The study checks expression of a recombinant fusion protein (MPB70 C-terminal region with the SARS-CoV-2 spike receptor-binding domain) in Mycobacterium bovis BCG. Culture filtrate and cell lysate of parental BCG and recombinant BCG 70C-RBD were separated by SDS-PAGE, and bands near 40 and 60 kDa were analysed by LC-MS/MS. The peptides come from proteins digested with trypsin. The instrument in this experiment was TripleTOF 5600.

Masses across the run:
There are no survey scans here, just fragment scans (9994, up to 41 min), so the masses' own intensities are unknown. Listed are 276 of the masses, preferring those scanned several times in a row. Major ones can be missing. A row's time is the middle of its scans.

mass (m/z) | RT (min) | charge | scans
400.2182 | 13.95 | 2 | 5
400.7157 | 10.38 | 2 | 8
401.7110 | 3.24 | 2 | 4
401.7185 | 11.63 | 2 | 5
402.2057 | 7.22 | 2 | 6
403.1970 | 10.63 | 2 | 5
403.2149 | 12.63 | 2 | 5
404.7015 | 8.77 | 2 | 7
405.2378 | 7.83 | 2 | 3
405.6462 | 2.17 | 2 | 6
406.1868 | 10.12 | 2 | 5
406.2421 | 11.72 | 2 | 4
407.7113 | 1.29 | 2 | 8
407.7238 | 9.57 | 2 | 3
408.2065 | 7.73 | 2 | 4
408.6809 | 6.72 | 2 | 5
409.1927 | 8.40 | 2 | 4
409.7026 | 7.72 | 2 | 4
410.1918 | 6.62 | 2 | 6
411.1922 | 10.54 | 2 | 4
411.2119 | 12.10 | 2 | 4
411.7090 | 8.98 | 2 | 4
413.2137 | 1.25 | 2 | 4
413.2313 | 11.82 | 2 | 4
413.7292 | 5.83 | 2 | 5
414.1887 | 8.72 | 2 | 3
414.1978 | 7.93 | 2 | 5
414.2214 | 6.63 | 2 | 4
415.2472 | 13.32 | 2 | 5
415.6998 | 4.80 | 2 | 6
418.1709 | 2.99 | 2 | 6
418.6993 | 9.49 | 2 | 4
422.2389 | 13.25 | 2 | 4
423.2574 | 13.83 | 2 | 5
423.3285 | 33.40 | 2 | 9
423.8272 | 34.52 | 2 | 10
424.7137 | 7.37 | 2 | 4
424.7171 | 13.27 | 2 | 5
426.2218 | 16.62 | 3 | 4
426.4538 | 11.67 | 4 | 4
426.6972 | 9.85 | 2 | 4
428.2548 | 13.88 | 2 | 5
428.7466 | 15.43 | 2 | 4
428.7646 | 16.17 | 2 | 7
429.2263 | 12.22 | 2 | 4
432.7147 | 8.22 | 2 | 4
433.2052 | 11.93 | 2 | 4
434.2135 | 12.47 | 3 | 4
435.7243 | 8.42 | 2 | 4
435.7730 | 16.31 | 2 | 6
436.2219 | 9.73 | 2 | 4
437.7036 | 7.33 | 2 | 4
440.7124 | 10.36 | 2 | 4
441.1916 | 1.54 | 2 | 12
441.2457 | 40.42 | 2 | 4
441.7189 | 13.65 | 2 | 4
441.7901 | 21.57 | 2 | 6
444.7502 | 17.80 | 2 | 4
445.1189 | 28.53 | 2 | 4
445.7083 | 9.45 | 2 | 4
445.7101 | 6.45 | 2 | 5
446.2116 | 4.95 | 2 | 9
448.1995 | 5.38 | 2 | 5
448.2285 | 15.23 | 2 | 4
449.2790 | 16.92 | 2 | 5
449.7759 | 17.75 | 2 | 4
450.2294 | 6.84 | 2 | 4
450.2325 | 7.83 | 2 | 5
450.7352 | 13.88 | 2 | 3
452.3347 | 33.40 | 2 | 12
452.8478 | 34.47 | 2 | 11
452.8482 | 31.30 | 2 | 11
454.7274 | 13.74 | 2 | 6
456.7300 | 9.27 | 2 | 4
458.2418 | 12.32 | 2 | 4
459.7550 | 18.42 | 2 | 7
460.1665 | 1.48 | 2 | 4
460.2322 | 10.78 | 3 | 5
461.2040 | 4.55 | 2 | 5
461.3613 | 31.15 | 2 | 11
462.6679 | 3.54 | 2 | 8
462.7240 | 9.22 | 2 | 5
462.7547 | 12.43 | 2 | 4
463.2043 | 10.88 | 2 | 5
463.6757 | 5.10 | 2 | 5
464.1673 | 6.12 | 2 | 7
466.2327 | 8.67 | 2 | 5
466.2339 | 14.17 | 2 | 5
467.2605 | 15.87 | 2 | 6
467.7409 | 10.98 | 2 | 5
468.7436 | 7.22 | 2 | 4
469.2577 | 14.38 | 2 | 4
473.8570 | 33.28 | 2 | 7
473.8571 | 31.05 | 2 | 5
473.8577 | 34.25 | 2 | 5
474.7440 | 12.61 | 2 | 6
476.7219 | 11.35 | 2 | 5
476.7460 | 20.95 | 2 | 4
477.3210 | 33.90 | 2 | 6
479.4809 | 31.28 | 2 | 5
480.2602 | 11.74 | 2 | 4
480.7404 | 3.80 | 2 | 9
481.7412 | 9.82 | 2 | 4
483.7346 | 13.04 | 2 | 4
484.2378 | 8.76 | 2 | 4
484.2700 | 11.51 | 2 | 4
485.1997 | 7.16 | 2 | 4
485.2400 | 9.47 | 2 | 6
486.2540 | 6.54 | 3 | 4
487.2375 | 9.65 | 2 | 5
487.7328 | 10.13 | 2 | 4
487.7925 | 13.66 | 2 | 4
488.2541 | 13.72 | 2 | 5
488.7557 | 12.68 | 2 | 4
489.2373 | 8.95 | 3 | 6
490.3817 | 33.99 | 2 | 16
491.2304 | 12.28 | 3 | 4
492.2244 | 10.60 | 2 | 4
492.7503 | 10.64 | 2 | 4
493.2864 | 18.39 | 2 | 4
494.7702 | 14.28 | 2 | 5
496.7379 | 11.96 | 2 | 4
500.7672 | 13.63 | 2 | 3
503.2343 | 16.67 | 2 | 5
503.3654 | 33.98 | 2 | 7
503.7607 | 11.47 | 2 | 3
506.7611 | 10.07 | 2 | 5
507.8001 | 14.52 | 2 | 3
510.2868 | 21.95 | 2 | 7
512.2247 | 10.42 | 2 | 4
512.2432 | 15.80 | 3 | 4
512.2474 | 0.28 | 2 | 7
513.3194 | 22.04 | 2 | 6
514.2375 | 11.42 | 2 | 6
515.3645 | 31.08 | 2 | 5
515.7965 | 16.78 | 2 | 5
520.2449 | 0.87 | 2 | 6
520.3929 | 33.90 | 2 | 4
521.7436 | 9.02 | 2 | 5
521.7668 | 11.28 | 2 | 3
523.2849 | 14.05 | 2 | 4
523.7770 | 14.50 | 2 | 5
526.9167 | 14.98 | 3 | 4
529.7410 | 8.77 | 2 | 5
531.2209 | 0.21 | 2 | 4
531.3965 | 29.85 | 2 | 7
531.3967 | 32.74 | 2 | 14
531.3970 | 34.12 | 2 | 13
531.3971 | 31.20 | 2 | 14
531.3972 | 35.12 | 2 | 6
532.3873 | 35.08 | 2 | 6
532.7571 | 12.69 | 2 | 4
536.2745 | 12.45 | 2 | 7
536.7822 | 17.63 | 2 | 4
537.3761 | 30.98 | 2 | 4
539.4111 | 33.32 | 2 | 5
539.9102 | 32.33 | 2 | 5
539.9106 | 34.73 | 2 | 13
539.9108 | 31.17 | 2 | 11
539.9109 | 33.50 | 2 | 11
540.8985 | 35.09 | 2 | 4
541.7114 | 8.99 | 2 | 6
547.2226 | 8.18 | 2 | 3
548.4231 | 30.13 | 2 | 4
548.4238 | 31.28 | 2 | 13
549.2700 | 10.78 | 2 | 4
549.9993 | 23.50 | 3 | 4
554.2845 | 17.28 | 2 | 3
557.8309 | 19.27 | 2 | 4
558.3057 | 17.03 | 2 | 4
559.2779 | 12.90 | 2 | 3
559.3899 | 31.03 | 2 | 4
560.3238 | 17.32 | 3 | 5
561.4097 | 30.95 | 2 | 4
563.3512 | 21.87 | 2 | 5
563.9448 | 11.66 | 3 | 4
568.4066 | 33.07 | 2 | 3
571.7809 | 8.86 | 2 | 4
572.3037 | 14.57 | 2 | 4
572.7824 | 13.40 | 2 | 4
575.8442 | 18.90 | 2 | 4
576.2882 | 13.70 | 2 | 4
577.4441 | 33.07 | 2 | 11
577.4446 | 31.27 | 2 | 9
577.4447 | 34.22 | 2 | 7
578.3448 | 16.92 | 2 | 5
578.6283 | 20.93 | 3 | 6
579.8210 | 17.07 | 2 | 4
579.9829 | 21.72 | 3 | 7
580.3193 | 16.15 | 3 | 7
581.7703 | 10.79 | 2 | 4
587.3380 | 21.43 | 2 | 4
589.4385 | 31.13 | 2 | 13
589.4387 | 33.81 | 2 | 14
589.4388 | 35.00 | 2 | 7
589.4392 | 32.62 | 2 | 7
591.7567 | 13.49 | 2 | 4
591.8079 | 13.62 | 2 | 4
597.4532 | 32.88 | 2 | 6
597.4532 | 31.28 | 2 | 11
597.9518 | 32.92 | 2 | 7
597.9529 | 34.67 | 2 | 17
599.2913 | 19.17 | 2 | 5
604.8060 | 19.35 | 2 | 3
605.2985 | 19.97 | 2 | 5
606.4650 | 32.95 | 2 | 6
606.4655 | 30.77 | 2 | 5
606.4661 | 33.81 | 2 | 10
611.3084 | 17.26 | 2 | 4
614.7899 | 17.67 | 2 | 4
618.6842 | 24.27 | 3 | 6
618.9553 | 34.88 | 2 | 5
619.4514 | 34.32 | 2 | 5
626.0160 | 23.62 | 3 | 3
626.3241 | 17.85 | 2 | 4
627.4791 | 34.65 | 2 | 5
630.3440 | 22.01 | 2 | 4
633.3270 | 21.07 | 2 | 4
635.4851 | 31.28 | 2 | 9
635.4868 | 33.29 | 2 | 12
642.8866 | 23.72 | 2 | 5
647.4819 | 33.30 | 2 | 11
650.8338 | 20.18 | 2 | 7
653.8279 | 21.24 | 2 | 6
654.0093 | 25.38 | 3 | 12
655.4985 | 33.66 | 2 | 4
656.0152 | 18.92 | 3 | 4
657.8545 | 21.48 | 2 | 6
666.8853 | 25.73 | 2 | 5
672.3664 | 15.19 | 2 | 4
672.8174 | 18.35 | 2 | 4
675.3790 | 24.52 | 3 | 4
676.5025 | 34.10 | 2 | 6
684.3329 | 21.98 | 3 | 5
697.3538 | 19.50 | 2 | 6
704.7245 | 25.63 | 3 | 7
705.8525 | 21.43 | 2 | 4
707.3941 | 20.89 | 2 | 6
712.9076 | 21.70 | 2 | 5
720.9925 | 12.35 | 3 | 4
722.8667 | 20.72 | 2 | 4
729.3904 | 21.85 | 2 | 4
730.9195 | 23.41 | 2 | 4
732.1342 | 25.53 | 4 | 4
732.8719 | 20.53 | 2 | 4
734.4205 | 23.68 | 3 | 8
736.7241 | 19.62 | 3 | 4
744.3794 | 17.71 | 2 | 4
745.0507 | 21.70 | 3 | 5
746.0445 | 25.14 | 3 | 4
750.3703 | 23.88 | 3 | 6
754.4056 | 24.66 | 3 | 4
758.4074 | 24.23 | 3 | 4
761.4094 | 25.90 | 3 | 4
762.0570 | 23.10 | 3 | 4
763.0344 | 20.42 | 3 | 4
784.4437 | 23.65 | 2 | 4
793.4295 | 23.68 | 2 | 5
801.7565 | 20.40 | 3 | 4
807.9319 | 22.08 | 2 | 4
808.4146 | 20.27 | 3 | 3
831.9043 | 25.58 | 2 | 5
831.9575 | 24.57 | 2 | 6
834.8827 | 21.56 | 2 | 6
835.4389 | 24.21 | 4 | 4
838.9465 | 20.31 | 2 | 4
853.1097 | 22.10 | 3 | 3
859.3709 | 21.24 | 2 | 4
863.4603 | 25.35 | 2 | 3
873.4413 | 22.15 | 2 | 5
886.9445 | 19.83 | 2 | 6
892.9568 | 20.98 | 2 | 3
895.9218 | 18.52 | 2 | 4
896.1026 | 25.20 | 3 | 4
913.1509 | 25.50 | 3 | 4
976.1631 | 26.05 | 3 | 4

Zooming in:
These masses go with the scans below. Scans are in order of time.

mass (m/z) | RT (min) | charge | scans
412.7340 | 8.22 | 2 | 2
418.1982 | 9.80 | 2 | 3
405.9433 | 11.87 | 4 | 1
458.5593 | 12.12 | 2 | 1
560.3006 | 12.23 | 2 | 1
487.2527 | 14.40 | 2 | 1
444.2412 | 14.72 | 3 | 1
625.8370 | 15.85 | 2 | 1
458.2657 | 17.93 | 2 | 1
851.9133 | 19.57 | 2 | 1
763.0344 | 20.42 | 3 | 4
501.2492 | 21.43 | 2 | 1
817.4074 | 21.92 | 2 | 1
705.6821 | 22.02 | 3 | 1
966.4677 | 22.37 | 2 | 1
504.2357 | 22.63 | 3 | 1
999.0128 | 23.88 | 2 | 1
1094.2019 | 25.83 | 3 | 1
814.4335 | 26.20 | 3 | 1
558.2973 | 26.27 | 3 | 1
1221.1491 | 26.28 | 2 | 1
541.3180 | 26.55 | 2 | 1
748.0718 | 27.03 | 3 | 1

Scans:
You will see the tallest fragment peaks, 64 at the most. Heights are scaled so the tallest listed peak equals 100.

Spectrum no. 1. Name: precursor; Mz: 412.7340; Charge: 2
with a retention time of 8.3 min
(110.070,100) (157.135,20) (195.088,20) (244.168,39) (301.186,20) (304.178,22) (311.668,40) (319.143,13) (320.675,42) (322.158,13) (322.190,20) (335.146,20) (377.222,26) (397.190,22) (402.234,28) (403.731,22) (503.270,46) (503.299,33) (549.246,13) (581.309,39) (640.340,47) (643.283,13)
Suggested sequence: ALHTTGPK
Probability correct: 0.99
Runners-up: none
Fragment annotation: [(110.070, "Imm-H"), (157.135, "a2"), (244.168, "y2"), (301.186, "y3"), (304.178, "b3-H2O"), (311.668, "y6-H2O²⁺"), (320.675, "y6²⁺"), (322.190, "b3"), (377.222, "y7²⁺"), (397.190, "int(HTTG)"), (402.234, "y4"), (403.731, "precursor-H2O²⁺"), (503.270, "y5"), (581.309, "b6"), (640.340, "y6")]

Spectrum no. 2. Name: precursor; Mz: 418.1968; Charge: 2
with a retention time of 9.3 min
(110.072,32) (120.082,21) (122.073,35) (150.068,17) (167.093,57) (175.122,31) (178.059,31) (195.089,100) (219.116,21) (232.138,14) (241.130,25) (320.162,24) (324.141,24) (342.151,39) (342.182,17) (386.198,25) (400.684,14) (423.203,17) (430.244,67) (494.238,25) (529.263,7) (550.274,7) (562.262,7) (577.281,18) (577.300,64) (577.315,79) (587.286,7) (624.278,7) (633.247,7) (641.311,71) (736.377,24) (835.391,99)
Suggested sequence: GHFATM[Oxidation]R
Probability correct: 0.99
Runners-up: none
Fragment annotation: [(110.072, "Imm-H"), (120.082, "Imm-F"), (167.093, "a2"), (175.122, "y1"), (195.089, "b2"), (219.116, "int(FA)"), (320.162, "int(FAT)"), (324.141, "b3-H2O"), (342.151, "b3"), (386.198, "precursor-CH4SO²⁺"), (423.203, "y3"), (430.244, "y4-CH4SO"), (494.238, "y4"), (577.315, "y5-CH4SO"), (624.278, "y5-NH3"), (641.311, "y5"), (835.391, "precursor")]

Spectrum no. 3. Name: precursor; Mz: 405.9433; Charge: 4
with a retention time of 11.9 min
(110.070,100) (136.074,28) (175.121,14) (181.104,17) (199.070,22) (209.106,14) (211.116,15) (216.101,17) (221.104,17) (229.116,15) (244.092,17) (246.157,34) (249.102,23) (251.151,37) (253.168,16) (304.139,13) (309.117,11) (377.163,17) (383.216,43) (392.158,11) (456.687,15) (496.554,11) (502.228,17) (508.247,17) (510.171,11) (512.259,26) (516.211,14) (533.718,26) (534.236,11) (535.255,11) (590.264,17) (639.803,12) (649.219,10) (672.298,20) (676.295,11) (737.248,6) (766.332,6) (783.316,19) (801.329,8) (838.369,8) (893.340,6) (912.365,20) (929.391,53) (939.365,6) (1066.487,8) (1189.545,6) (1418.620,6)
Suggested sequence: VNEVLHQEC[Carbamidomethyl]EHAR
Probability correct: 0.99
Runners-up: none
Fragment annotation: [(110.070, "Imm-H"), (175.121, "y1"), (209.106, "int(HA)"), (216.101, "int(NE-CO)"), (229.116, "int(EV)"), (244.092, "int(NE)"), (246.157, "y2"), (251.151, "int(LH)"), (383.216, "y3"), (392.158, "y6-H2O²⁺"), (456.687, "y7-NH3²⁺"), (508.247, "int(LHQE)"), (512.259, "y4"), (533.718, "y8²⁺"), (590.264, "y9²⁺"), (639.803, "y10²⁺"), (672.298, "y5"), (783.316, "y6-H2O"), (801.329, "y6"), (912.365, "y7-NH3"), (929.391, "y7")]

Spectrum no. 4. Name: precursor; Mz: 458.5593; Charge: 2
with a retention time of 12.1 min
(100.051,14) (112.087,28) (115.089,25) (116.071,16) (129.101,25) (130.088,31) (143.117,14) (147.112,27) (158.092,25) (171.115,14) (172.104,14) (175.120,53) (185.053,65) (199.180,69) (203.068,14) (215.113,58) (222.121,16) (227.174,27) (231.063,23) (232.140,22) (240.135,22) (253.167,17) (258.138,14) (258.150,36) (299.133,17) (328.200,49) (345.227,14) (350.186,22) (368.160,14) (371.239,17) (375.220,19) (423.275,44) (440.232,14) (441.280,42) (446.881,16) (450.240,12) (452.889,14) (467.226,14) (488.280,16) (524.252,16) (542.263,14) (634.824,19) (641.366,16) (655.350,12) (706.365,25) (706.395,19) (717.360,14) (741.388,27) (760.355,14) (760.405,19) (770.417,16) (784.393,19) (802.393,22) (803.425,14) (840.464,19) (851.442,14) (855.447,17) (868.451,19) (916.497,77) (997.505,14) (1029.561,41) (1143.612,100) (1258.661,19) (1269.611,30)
Suggested sequence: none found

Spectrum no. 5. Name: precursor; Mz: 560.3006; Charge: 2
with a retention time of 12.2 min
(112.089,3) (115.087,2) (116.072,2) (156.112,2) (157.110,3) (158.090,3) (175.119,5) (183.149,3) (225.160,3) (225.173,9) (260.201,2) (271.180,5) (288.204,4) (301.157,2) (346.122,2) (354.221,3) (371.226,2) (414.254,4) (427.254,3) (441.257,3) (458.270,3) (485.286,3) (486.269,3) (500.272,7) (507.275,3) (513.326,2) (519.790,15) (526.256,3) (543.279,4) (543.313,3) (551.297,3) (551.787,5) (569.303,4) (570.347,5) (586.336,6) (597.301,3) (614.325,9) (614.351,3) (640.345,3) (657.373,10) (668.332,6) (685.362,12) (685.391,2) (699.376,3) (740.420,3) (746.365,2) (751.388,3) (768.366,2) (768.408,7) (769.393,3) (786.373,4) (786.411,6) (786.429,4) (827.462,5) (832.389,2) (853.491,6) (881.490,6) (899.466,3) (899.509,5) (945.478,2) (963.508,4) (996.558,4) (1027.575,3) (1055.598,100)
Suggested sequence: RISEGAAM[Oxidation]IR
Probability correct: 0.99
Runners-up: none
Fragment annotation: [(112.089, "Imm-R-NH3"), (157.110, "y1-H2O"), (158.090, "y1-NH3"), (175.119, "y1"), (271.180, "y2-NH3"), (288.204, "y2"), (458.270, "a4"), (486.269, "b4"), (526.256, "b5-NH3"), (543.279, "b5"), (551.297, "precursor-H2O²⁺"), (551.787, "precursor-NH3²⁺"), (586.336, "a6"), (597.301, "b6-NH3"), (614.325, "b6"), (657.373, "a7"), (668.332, "b7-NH3"), (685.362, "b7"), (699.376, "y7-CH4SO"), (746.365, "y7-NH3"), (768.408, "b8-CH4SO"), (786.411, "y8-CH4SO"), (832.389, "b8"), (881.490, "b9-CH4SO"), (945.478, "b9"), (963.508, "y9")]

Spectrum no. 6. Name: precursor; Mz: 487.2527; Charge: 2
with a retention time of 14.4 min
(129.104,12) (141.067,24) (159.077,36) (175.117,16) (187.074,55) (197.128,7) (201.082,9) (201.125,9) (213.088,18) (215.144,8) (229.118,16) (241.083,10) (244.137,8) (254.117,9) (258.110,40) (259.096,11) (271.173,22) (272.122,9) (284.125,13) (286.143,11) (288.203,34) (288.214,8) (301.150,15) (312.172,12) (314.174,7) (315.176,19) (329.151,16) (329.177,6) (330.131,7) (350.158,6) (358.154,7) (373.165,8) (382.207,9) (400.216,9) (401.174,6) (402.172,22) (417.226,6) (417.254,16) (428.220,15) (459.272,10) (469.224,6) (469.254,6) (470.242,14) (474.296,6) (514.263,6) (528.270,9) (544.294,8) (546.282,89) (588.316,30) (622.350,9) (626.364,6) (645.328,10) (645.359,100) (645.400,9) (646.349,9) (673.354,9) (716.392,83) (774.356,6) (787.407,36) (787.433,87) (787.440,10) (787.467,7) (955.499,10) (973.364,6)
Suggested sequence: GEAAVEEIR
Probability correct: 0.90
Runners-up: none
Fragment annotation: [(159.077, "a2"), (175.117, "y1"), (187.074, "b2"), (201.125, "int(VE-CO)"), (229.118, "int(VE)"), (241.083, "int(EE-H2O)"), (254.117, "int(EAA-H2O)"), (258.110, "b3"), (259.096, "int(EE)"), (271.173, "y2-NH3"), (272.122, "int(EAA)"), (288.203, "y2"), (301.150, "a4"), (314.174, "y5-H2O²⁺"), (329.151, "b4"), (400.216, "y3-NH3"), (417.254, "y3"), (428.220, "b5"), (528.270, "y4-H2O"), (546.282, "y4"), (645.359, "y5"), (716.392, "y6"), (787.433, "y7")]

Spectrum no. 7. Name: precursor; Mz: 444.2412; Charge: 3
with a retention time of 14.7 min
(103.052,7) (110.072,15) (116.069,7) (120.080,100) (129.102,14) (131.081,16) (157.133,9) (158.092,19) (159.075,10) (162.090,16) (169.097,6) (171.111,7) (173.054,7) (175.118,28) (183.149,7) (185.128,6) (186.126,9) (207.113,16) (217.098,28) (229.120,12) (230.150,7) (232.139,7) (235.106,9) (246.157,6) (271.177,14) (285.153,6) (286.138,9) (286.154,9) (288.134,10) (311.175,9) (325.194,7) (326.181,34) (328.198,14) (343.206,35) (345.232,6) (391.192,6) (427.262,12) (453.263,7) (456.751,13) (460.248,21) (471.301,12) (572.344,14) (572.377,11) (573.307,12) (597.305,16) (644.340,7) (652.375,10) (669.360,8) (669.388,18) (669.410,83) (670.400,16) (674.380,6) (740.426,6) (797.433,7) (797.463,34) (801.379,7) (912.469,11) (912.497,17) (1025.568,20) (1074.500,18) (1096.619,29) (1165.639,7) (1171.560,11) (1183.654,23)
Suggested sequence: FSALDGAPTKPAR
Probability correct: 0.99
Runners-up: none
Fragment annotation: [(120.080, "Imm-F"), (157.133, "int(AL-CO)"), (158.092, "y1-NH3"), (169.097, "int(AP)"), (173.054, "int(DG)"), (175.118, "y1"), (185.128, "int(AL)"), (207.113, "a2"), (217.098, "b2-H2O"), (229.120, "int(LD)"), (230.150, "int(TK)"), (235.106, "b2"), (246.157, "y2"), (286.138, "int(LDG)"), (288.134, "b3-H2O"), (325.194, "y3-H2O"), (326.181, "y3-NH3"), (343.206, "y3"), (456.751, "y9²⁺"), (471.301, "y4"), (572.344, "y5"), (652.375, "y6-NH3"), (669.410, "y6"), (740.426, "y7"), (797.463, "y8"), (912.497, "y9"), (1025.568, "y10"), (1096.619, "y11"), (1165.639, "y12-H2O"), (1183.654, "y12")]
Apparently also in the isolation window: SAPSDAGFHVGER (3+), giving b2 159.075, y4 460.248, y5 597.305, y10 1074.500, y11 1171.560

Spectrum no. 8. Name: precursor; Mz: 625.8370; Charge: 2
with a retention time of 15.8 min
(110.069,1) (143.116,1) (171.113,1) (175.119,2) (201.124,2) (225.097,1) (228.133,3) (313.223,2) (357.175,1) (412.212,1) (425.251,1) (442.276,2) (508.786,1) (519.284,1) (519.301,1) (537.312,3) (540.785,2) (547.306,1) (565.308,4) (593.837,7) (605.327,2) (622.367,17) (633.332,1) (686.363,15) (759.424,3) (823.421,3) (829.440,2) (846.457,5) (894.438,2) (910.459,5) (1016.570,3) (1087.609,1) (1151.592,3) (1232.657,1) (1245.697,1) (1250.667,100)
Suggested sequence: VAGLSHPM[Oxidation]GPLR
Probability correct: 0.99
Runners-up: none
Fragment annotation: [(110.069, "Imm-H"), (143.116, "a2"), (171.113, "b2"), (175.119, "y1"), (228.133, "b3"), (412.212, "y7²⁺"), (425.251, "y4-NH3"), (442.276, "y4"), (508.786, "y10-CH4SO²⁺"), (537.312, "a6"), (540.785, "y10²⁺"), (565.308, "b6"), (593.837, "precursor-CH4SO²⁺"), (622.367, "y6-CH4SO"), (686.363, "y6"), (759.424, "y7-CH4SO"), (823.421, "y7"), (846.457, "y8-CH4SO"), (910.459, "y8"), (1016.570, "y10-CH4SO"), (1087.609, "y11-CH4SO"), (1151.592, "y11"), (1250.667, "precursor")]

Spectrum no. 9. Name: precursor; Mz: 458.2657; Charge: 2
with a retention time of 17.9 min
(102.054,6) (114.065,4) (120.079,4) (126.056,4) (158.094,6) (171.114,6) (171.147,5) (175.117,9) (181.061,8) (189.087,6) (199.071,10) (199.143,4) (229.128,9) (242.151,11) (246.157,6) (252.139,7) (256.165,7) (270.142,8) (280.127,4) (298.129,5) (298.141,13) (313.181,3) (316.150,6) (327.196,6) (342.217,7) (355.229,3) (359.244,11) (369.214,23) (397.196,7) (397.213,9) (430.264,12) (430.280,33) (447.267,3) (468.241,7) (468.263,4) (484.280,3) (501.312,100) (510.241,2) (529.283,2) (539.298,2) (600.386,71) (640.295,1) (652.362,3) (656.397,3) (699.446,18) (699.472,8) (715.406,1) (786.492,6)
Suggested sequence: ESVVAALAR
Probability correct: 0.99
Runners-up: none
Fragment annotation: [(102.054, "a1"), (158.094, "y1-NH3"), (171.114, "int(VA)"), (171.147, "int(VV-CO)"), (175.117, "y1"), (189.087, "a2"), (199.071, "b2-H2O"), (199.143, "int(VV)"), (229.128, "y2-NH3"), (242.151, "int(VAA)"), (246.157, "y2"), (256.165, "int(AAL)"), (298.141, "b3-H2O"), (316.150, "b3"), (342.217, "y3-NH3"), (355.229, "int(VAAL)"), (359.244, "y3"), (397.213, "b4-H2O"), (430.280, "y4"), (468.241, "b5-H2O"), (484.280, "y5-NH3"), (501.312, "y5"), (539.298, "b6-H2O"), (600.386, "y6"), (652.362, "b7-H2O"), (699.446, "y7"), (786.492, "y8")]

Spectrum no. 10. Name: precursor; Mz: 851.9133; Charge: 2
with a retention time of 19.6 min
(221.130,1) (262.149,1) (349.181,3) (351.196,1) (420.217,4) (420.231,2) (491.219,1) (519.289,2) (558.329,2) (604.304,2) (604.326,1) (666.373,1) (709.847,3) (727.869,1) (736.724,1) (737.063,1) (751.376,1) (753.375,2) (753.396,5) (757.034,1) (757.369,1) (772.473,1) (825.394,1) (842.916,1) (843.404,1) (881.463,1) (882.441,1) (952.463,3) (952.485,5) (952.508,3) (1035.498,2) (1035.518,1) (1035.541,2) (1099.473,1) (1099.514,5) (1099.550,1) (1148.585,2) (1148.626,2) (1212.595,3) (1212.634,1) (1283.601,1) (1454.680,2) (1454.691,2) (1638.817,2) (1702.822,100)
Suggested sequence: TFGGQLM[Oxidation]AQSFVASSR
Probability correct: 0.99
Runners-up: none
Fragment annotation: [(221.130, "a2"), (262.149, "y2"), (349.181, "y3"), (420.217, "y4"), (491.219, "b5"), (519.289, "y5"), (604.304, "b6"), (666.373, "y6"), (727.869, "y14²⁺"), (753.396, "y7"), (842.916, "precursor-H2O²⁺"), (843.404, "precursor-NH3²⁺"), (881.463, "y8"), (952.485, "y9"), (1035.518, "y10-CH4SO"), (1099.514, "y10"), (1148.585, "y11-CH4SO"), (1212.595, "y11"), (1283.601, "b12"), (1454.691, "y14"), (1702.822, "precursor")]

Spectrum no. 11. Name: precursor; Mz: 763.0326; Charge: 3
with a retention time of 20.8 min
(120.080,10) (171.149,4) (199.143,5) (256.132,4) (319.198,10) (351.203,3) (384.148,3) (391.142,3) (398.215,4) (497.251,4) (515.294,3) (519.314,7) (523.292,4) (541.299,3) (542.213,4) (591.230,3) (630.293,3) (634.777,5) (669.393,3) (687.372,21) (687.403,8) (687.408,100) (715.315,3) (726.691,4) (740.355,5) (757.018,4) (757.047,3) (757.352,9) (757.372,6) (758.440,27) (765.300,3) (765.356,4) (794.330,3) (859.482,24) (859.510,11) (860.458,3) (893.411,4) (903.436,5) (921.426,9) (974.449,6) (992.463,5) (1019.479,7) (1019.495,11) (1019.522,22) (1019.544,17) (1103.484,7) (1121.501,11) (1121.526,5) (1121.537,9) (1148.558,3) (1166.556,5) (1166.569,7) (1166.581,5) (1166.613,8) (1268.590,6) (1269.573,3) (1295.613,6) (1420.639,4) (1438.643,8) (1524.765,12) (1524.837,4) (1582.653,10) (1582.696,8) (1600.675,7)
Suggested sequence: no confident match

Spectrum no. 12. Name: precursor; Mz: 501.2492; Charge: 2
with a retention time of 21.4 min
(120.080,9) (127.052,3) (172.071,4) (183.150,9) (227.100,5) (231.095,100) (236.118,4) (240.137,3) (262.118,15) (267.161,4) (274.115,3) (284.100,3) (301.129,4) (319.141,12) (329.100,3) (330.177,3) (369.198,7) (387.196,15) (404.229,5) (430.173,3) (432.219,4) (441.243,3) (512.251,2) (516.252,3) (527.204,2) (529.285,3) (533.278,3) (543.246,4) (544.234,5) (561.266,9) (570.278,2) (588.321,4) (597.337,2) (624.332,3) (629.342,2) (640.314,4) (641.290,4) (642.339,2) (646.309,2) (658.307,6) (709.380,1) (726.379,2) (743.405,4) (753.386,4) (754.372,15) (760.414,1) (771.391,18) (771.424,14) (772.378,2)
Suggested sequence: FNGLEPIPD
Probability correct: 0.99
Runners-up: none
Fragment annotation: [(120.080, "Imm-F"), (172.071, "int(NG)"), (227.100, "int(EP)"), (231.095, "y2"), (262.118, "b2"), (301.129, "b3-H2O"), (319.141, "b3"), (404.229, "a4"), (432.219, "b4"), (441.243, "y4"), (533.278, "a5"), (543.246, "b5-H2O"), (544.234, "b5-NH3"), (561.266, "b5"), (570.278, "y5"), (640.314, "b6-H2O"), (641.290, "b6-NH3"), (658.307, "b6"), (743.405, "a7"), (753.386, "b7-H2O"), (754.372, "b7-NH3"), (771.391, "b7")]

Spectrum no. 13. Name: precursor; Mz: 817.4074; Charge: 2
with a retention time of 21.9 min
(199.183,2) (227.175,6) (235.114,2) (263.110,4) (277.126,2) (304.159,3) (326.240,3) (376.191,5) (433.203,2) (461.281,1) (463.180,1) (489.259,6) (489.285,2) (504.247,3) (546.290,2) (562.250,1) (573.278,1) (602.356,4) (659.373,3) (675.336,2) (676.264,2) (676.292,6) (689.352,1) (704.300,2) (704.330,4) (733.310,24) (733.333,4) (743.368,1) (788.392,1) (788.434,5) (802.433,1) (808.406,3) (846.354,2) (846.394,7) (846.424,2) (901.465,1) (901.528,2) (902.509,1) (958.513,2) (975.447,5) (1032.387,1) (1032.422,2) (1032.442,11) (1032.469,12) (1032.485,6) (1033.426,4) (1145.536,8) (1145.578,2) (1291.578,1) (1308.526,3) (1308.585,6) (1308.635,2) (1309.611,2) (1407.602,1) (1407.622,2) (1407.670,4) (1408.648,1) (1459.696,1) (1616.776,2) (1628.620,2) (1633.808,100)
Suggested sequence: LIVM[Dioxidation]IGEIGGDAEER
Probability correct: 0.90
Runners-up: none
Fragment annotation: [(199.183, "a2"), (227.175, "b2"), (304.159, "y2"), (326.240, "b3"), (376.191, "int(IVM[Dioxidation])"), (433.203, "y3"), (461.281, "a4"), (463.180, "int(M[Dioxidation]IGE)"), (489.285, "b4"), (504.247, "y4"), (573.278, "y11²⁺"), (602.356, "b5"), (659.373, "b6"), (676.292, "y6"), (704.330, "y13²⁺"), (733.310, "y7"), (788.434, "b7"), (808.406, "precursor-H2O²⁺"), (846.394, "y8"), (901.528, "b8"), (958.513, "b9"), (975.447, "y9"), (1032.469, "y10"), (1145.536, "y11"), (1291.578, "y12-NH3"), (1308.585, "y12"), (1407.622, "y13"), (1408.648, "y13 iso1"), (1459.696, "b14"), (1633.808, "precursor")]

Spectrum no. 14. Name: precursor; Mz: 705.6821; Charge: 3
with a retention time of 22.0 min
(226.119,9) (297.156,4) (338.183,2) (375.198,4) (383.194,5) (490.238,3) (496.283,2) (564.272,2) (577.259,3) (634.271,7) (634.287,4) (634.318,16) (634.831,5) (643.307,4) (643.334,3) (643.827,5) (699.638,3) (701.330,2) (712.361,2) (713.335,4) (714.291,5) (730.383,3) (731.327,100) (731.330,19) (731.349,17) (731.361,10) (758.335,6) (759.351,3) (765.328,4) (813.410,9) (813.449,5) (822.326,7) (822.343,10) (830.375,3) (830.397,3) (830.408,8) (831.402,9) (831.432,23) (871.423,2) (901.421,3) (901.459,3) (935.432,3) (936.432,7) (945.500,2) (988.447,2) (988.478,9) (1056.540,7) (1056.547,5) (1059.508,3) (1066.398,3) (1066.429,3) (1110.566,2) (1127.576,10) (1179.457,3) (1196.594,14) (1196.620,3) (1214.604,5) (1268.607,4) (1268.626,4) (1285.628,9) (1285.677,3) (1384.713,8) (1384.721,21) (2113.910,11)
Suggested sequence: LPGLDSFTPQASAVPGSDAER
Probability correct: 0.98
Runners-up: none
Fragment annotation: [(297.156, "int(PQA)"), (375.198, "y3"), (383.194, "int(PGLD)"), (490.238, "y4"), (496.283, "b5"), (577.259, "y5"), (634.271, "y6"), (634.287, "y13-NH3²⁺"), (712.361, "b7-H2O"), (713.335, "y7-H2O"), (714.291, "y7-NH3"), (730.383, "b7"), (731.330, "y7"), (758.335, "y15-NH3²⁺"), (813.410, "b8-H2O"), (830.397, "y8"), (831.432, "b8"), (901.421, "y9"), (988.478, "y10"), (1056.540, "b10"), (1059.508, "y11"), (1110.566, "b11-NH3"), (1127.576, "b11"), (1196.594, "b12-H2O"), (1214.604, "b12"), (1268.607, "b13-NH3"), (1285.628, "b13"), (1384.713, "b14")]

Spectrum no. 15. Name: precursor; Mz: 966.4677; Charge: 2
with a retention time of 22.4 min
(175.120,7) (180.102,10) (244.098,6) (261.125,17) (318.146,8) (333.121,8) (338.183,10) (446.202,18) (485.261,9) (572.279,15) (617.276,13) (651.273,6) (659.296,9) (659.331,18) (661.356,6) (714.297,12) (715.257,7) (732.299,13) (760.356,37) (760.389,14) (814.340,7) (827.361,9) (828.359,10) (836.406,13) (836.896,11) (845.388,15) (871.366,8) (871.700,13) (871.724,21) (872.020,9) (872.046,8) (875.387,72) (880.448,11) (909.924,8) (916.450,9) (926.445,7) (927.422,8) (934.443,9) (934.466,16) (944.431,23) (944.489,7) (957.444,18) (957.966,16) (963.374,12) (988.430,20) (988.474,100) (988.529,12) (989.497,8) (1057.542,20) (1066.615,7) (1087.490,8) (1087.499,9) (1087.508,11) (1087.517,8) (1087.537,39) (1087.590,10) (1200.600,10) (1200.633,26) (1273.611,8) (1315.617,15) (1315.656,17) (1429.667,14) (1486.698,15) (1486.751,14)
Suggested sequence: IM[Oxidation]GQGNDLVLDTSSFYR
Probability correct: 0.90
Runners-up: none
Fragment annotation: [(175.120, "y1"), (261.125, "b2"), (318.146, "b3"), (333.121, "int(M[Oxidation]GQ)"), (338.183, "y2"), (446.202, "b4"), (485.261, "y3"), (572.279, "y4"), (617.276, "b6"), (659.331, "y5"), (714.297, "b7-H2O"), (715.257, "b7-NH3"), (732.299, "b7"), (760.356, "y6"), (827.361, "b8-H2O"), (828.359, "b8-NH3"), (836.406, "y15²⁺"), (836.896, "y15²⁺ iso1"), (845.388, "b8"), (875.387, "y7"), (880.448, "b9-CH4SO"), (909.924, "y16²⁺"), (916.450, "a9"), (926.445, "b9-H2O"), (927.422, "b9-NH3"), (934.466, "precursor-CH4SO²⁺"), (944.431, "b9"), (957.444, "precursor-H2O²⁺"), (957.966, "precursor-NH3²⁺"), (988.474, "y8"), (1057.542, "b10"), (1087.537, "y9"), (1200.633, "y10"), (1273.611, "b12"), (1315.656, "y11"), (1429.667, "y12"), (1486.698, "y13")]

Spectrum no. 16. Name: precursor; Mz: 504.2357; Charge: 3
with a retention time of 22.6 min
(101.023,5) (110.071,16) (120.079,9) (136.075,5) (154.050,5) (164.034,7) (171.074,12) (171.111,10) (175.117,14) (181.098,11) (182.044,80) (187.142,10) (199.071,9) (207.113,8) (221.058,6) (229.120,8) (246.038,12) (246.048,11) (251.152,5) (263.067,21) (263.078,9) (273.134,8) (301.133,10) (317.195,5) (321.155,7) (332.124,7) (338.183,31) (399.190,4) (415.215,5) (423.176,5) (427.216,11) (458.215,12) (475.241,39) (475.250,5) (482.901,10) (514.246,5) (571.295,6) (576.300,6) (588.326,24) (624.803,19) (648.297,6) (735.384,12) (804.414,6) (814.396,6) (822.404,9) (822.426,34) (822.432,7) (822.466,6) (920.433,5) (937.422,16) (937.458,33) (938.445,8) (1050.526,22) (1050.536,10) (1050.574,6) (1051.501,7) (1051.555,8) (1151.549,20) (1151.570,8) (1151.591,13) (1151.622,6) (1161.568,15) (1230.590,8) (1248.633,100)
Suggested sequence: DM[Oxidation]PTLDSFLHYR
Probability correct: 0.99
Runners-up: none
Fragment annotation: [(110.071, "Imm-H"), (120.079, "Imm-F"), (136.075, "Imm-Y"), (175.117, "y1"), (199.071, "b2-CH4SO"), (229.120, "int(LD)"), (251.152, "int(LH)"), (263.067, "b2"), (273.134, "int(HY-CO)"), (301.133, "int(HY)"), (321.155, "y2-NH3"), (332.124, "a3"), (338.183, "y2"), (427.216, "int(PTLD)"), (458.215, "y3-NH3"), (475.241, "y3"), (482.901, "precursor-CH4SO³⁺"), (514.246, "int(PTLDS)"), (571.295, "y4-NH3"), (576.300, "y9²⁺"), (588.326, "y4"), (624.803, "y10²⁺"), (735.384, "y5"), (804.414, "y6-H2O"), (822.426, "y6"), (920.433, "y7-NH3"), (937.458, "y7"), (1050.536, "y8"), (1051.555, "y8 iso1"), (1151.591, "y9"), (1230.590, "y10-H2O"), (1248.633, "y10")]

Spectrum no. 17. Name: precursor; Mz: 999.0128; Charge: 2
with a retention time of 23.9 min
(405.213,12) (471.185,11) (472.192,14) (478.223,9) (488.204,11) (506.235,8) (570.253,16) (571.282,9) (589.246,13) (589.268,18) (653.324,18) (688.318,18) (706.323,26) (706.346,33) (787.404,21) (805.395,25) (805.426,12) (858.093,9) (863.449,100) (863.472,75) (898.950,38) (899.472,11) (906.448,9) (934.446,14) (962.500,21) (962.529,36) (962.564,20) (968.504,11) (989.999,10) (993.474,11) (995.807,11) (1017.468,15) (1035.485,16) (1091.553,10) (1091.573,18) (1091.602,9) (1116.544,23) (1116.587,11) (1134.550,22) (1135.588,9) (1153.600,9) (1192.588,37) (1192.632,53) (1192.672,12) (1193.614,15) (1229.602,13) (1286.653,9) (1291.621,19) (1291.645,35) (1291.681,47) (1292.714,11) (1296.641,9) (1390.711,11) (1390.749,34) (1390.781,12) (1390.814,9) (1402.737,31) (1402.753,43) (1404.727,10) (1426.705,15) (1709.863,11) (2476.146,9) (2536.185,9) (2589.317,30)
Suggested sequence: TVSN[Deamidated]GFVVTEVPITFTER
Probability correct: 0.95
Runners-up: none
Fragment annotation: [(405.213, "y3"), (589.268, "b6-H2O"), (653.324, "y5"), (688.318, "b7-H2O"), (706.346, "b7"), (787.404, "b8-H2O"), (805.395, "b8"), (863.472, "y7"), (898.950, "y16²⁺"), (906.448, "b9"), (962.529, "y8"), (989.999, "precursor-H2O²⁺"), (1017.468, "b10-H2O"), (1035.485, "b10"), (1091.573, "y9"), (1116.544, "b11-H2O"), (1134.550, "b11"), (1192.632, "y10"), (1291.681, "y11"), (1390.749, "y12"), (1709.863, "y15")]

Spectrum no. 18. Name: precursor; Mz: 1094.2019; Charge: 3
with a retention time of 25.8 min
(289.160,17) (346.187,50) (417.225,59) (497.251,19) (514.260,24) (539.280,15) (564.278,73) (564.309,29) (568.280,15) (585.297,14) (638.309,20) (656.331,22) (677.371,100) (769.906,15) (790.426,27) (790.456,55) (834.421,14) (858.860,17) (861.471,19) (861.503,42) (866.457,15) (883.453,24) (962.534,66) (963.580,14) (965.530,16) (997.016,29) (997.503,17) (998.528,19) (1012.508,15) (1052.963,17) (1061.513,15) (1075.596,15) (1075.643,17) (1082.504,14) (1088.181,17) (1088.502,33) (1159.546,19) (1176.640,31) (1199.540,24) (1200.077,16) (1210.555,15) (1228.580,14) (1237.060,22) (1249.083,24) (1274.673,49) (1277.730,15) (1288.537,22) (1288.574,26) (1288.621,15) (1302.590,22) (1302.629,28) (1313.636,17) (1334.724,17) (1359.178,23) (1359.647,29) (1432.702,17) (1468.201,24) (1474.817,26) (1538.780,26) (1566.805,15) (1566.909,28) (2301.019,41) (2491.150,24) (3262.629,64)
Suggested sequence: AGNSAIAAQVEM[Oxidation]EPDLEGM[Oxidation]GTTLTAILFAGNR
Probability correct: 0.99
Runners-up: none
Fragment annotation: [(289.160, "y2"), (346.187, "y3"), (417.225, "y4"), (497.251, "b6-NH3"), (514.260, "b6"), (564.278, "y5"), (568.280, "b7-NH3"), (585.297, "b7"), (638.309, "b8-H2O"), (656.331, "b8"), (677.371, "y6"), (769.906, "y15²⁺"), (790.456, "y7"), (834.421, "y16²⁺"), (861.503, "y8"), (866.457, "b10-NH3"), (883.453, "b10"), (962.534, "y9"), (997.016, "y19²⁺"), (997.503, "y19²⁺ iso1"), (1012.508, "b11"), (1061.513, "y20²⁺"), (1075.643, "y10"), (1088.181, "precursor-H2O³⁺"), (1088.502, "precursor-NH3³⁺"), (1159.546, "b12"), (1176.640, "y11"), (1199.540, "y22²⁺"), (1249.083, "y23²⁺"), (1277.730, "y12"), (1288.574, "b13"), (1334.724, "y13"), (1538.780, "y15"), (2301.019, "b23-H2O"), (2491.150, "b25")]

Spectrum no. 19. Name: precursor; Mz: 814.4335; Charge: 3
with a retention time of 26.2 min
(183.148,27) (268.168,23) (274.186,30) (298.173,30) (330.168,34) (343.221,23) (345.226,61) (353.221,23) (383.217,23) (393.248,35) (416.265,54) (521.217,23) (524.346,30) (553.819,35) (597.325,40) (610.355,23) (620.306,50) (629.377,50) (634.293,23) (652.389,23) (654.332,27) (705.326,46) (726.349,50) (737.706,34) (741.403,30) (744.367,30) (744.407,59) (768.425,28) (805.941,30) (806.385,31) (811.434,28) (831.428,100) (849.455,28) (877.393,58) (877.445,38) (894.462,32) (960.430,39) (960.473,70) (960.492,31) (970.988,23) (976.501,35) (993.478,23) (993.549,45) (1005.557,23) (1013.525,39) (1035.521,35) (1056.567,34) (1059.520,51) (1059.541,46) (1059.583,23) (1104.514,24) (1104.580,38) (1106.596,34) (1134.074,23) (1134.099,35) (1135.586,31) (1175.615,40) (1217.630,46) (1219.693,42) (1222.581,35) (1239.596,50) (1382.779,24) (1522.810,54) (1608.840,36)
Suggested sequence: TLDPAVEPAVLLYVESDNVAAVR
Probability correct: 0.99
Runners-up: none
Fragment annotation: [(268.168, "int(PAV)"), (274.186, "y2"), (330.168, "b3"), (345.226, "y3"), (416.265, "y4"), (597.325, "b6"), (629.377, "y6"), (726.349, "b7"), (744.407, "y7"), (831.428, "y8"), (849.455, "y16-H2O²⁺"), (894.462, "b9"), (960.473, "y9"), (993.549, "b10"), (1056.567, "y20²⁺"), (1059.541, "y10"), (1106.596, "b11"), (1219.693, "b12"), (1222.581, "y11"), (1382.779, "b13")]

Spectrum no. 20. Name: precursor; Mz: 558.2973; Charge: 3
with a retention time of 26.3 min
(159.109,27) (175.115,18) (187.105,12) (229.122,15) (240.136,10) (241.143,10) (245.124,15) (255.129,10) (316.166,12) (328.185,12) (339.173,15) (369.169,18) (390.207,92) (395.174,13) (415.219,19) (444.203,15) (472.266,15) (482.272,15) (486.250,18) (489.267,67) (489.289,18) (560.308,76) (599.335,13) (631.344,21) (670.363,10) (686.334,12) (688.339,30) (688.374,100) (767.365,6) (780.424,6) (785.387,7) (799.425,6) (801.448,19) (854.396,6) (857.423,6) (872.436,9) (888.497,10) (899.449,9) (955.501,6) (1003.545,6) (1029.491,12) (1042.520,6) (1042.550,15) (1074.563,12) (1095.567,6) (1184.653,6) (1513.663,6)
Suggested sequence: SVVEALADSLGAAVGASR
Probability correct: 0.99
Runners-up: none
Fragment annotation: [(159.109, "a2"), (175.115, "y1"), (187.105, "b2"), (245.124, "y2-NH3"), (316.166, "y3-NH3"), (328.185, "int(VVE)"), (390.207, "y4"), (415.219, "b4"), (472.266, "y5-NH3"), (486.250, "b5"), (489.267, "y5"), (560.308, "y6"), (599.335, "b6"), (631.344, "y7"), (670.363, "b7"), (688.374, "y8"), (767.365, "b8-H2O"), (785.387, "b8"), (801.448, "y9"), (854.396, "b9-H2O"), (872.436, "b9"), (888.497, "y10"), (1003.545, "y11"), (1042.550, "b11"), (1074.563, "y12"), (1095.567, "b12-H2O"), (1184.653, "b13")]

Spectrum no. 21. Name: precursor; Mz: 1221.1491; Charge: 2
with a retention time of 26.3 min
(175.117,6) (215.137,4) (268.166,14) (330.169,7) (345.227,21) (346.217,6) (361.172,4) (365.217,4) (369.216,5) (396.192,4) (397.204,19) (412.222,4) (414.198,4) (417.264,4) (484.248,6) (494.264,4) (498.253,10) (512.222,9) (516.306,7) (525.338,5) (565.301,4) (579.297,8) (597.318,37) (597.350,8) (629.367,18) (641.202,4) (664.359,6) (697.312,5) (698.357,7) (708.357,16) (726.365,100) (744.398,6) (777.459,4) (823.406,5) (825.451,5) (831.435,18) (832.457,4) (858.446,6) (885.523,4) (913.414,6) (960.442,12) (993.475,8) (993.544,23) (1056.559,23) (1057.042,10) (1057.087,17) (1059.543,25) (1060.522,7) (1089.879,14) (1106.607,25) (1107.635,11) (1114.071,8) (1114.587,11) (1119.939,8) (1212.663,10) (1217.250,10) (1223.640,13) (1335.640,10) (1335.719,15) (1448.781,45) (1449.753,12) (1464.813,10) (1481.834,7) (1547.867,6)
The same neutral mass as scan 19, at another charge and at about the same time. The peaks in common include scan 19's b10, b11, y3, y6, y7, y8, y10 and y20²⁺.
Suggested sequence: TLDPAVEPAVLLYVESDNVAAVR
Probability correct: 0.99
Runners-up: none
Fragment annotation: [(175.117, "y1"), (215.137, "b2"), (268.166, "int(PAV)"), (330.169, "b3"), (345.227, "y3"), (397.204, "int(LDPA)"), (494.264, "int(PAVEP)"), (498.253, "b5"), (565.301, "int(PAVEPA)"), (579.297, "b6-H2O"), (597.318, "b6"), (629.367, "y6"), (708.357, "b7-H2O"), (726.365, "b7"), (744.398, "y7"), (823.406, "b8"), (831.435, "y8"), (858.446, "y16²⁺"), (960.442, "y9"), (993.544, "b10"), (1056.559, "y20²⁺"), (1059.543, "y10"), (1106.607, "b11"), (1114.071, "y21²⁺"), (1114.587, "y21²⁺ iso1"), (1212.663, "precursor-NH3²⁺"), (1335.719, "y12"), (1448.781, "y13"), (1481.834, "b14"), (1547.867, "y14")]

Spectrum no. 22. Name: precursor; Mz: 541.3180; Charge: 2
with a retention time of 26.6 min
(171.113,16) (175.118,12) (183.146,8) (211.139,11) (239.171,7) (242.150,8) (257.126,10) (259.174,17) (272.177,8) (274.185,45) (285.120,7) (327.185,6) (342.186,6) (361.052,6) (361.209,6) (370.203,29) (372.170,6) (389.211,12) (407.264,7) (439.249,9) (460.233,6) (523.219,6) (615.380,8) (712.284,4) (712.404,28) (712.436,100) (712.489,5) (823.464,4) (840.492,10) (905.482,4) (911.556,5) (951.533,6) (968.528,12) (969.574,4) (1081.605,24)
Suggested sequence: LGAQPLIDVR
Probability correct: 0.99
Runners-up: none
Fragment annotation: [(171.113, "b2"), (175.118, "y1"), (183.146, "int(PL-CO)"), (211.139, "int(PL)"), (242.150, "b3"), (257.126, "int(GAQ)"), (274.185, "y2"), (370.203, "b4"), (389.211, "y3"), (439.249, "int(PLID)"), (615.380, "y5"), (712.436, "y6"), (823.464, "y7-NH3"), (840.492, "y7"), (951.533, "y9-NH3"), (968.528, "y9")]

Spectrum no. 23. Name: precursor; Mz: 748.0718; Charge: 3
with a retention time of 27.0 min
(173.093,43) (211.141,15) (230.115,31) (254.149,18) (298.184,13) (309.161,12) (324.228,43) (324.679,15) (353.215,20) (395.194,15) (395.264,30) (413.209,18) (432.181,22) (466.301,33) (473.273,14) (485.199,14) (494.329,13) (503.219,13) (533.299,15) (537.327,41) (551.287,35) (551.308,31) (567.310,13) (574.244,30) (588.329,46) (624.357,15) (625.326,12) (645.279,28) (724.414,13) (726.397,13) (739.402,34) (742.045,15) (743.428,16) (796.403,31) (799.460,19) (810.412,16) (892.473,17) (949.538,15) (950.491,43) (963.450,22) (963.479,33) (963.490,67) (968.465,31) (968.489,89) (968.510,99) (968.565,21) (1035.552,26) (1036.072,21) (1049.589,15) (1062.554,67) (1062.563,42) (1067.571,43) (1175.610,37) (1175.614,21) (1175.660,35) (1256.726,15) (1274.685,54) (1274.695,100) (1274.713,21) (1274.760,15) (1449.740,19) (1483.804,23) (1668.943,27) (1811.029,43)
Suggested sequence: AHGLATPISDVLVPLLAAASDGPG
Probability correct: 0.99
Runners-up: none
Fragment annotation: [(173.093, "y2"), (211.141, "int(PI)"), (230.115, "y3"), (324.228, "int(PLL)"), (324.679, "b7²⁺"), (395.264, "int(PLLA)"), (413.209, "int(PISD)"), (432.181, "y5"), (466.301, "int(PLLAA)"), (485.199, "y6-H2O"), (503.219, "y6"), (533.299, "b6-H2O"), (551.287, "b6"), (574.244, "y7"), (588.329, "b12²⁺"), (645.279, "y8"), (742.045, "precursor-H2O³⁺"), (743.428, "b8-H2O"), (799.460, "b16²⁺"), (949.538, "b20²⁺"), (950.491, "y11-H2O"), (963.490, "b10"), (968.510, "y11"), (1035.552, "b22²⁺"), (1049.589, "y12-H2O"), (1062.554, "b11"), (1067.571, "y12"), (1175.660, "b12"), (1256.726, "b13-H2O"), (1274.713, "b13"), (1668.943, "b17"), (1811.029, "b19")]

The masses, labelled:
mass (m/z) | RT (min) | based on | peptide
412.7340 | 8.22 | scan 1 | ALHTTGPK
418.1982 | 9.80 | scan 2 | GHFATM[Oxidation]R
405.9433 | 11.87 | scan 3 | VNEVLHQEC[Carbamidomethyl]EHAR
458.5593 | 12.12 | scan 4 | unknown
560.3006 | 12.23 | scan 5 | RISEGAAM[Oxidation]IR
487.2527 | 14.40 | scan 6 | GEAAVEEIR
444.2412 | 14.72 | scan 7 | FSALDGAPTKPAR
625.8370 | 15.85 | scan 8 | VAGLSHPM[Oxidation]GPLR
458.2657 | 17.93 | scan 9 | ESVVAALAR
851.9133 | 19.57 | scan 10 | TFGGQLM[Oxidation]AQSFVASSR
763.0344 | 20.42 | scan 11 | unknown
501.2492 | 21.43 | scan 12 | FNGLEPIPD
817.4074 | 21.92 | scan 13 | LIVM[Dioxidation]IGEIGGDAEER
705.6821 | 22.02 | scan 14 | LPGLDSFTPQASAVPGSDAER
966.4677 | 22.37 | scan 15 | IM[Oxidation]GQGNDLVLDTSSFYR
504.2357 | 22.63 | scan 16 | DM[Oxidation]PTLDSFLHYR
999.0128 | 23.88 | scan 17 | TVSN[Deamidated]GFVVTEVPITFTER
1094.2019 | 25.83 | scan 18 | AGNSAIAAQVEM[Oxidation]EPDLEGM[Oxidation]GTTLTAILFAGNR
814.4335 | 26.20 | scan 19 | TLDPAVEPAVLLYVESDNVAAVR
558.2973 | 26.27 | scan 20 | SVVEALADSLGAAVGASR
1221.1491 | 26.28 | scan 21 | TLDPAVEPAVLLYVESDNVAAVR
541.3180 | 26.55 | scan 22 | LGAQPLIDVR
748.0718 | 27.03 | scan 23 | AHGLATPISDVLVPLLAAASDGPG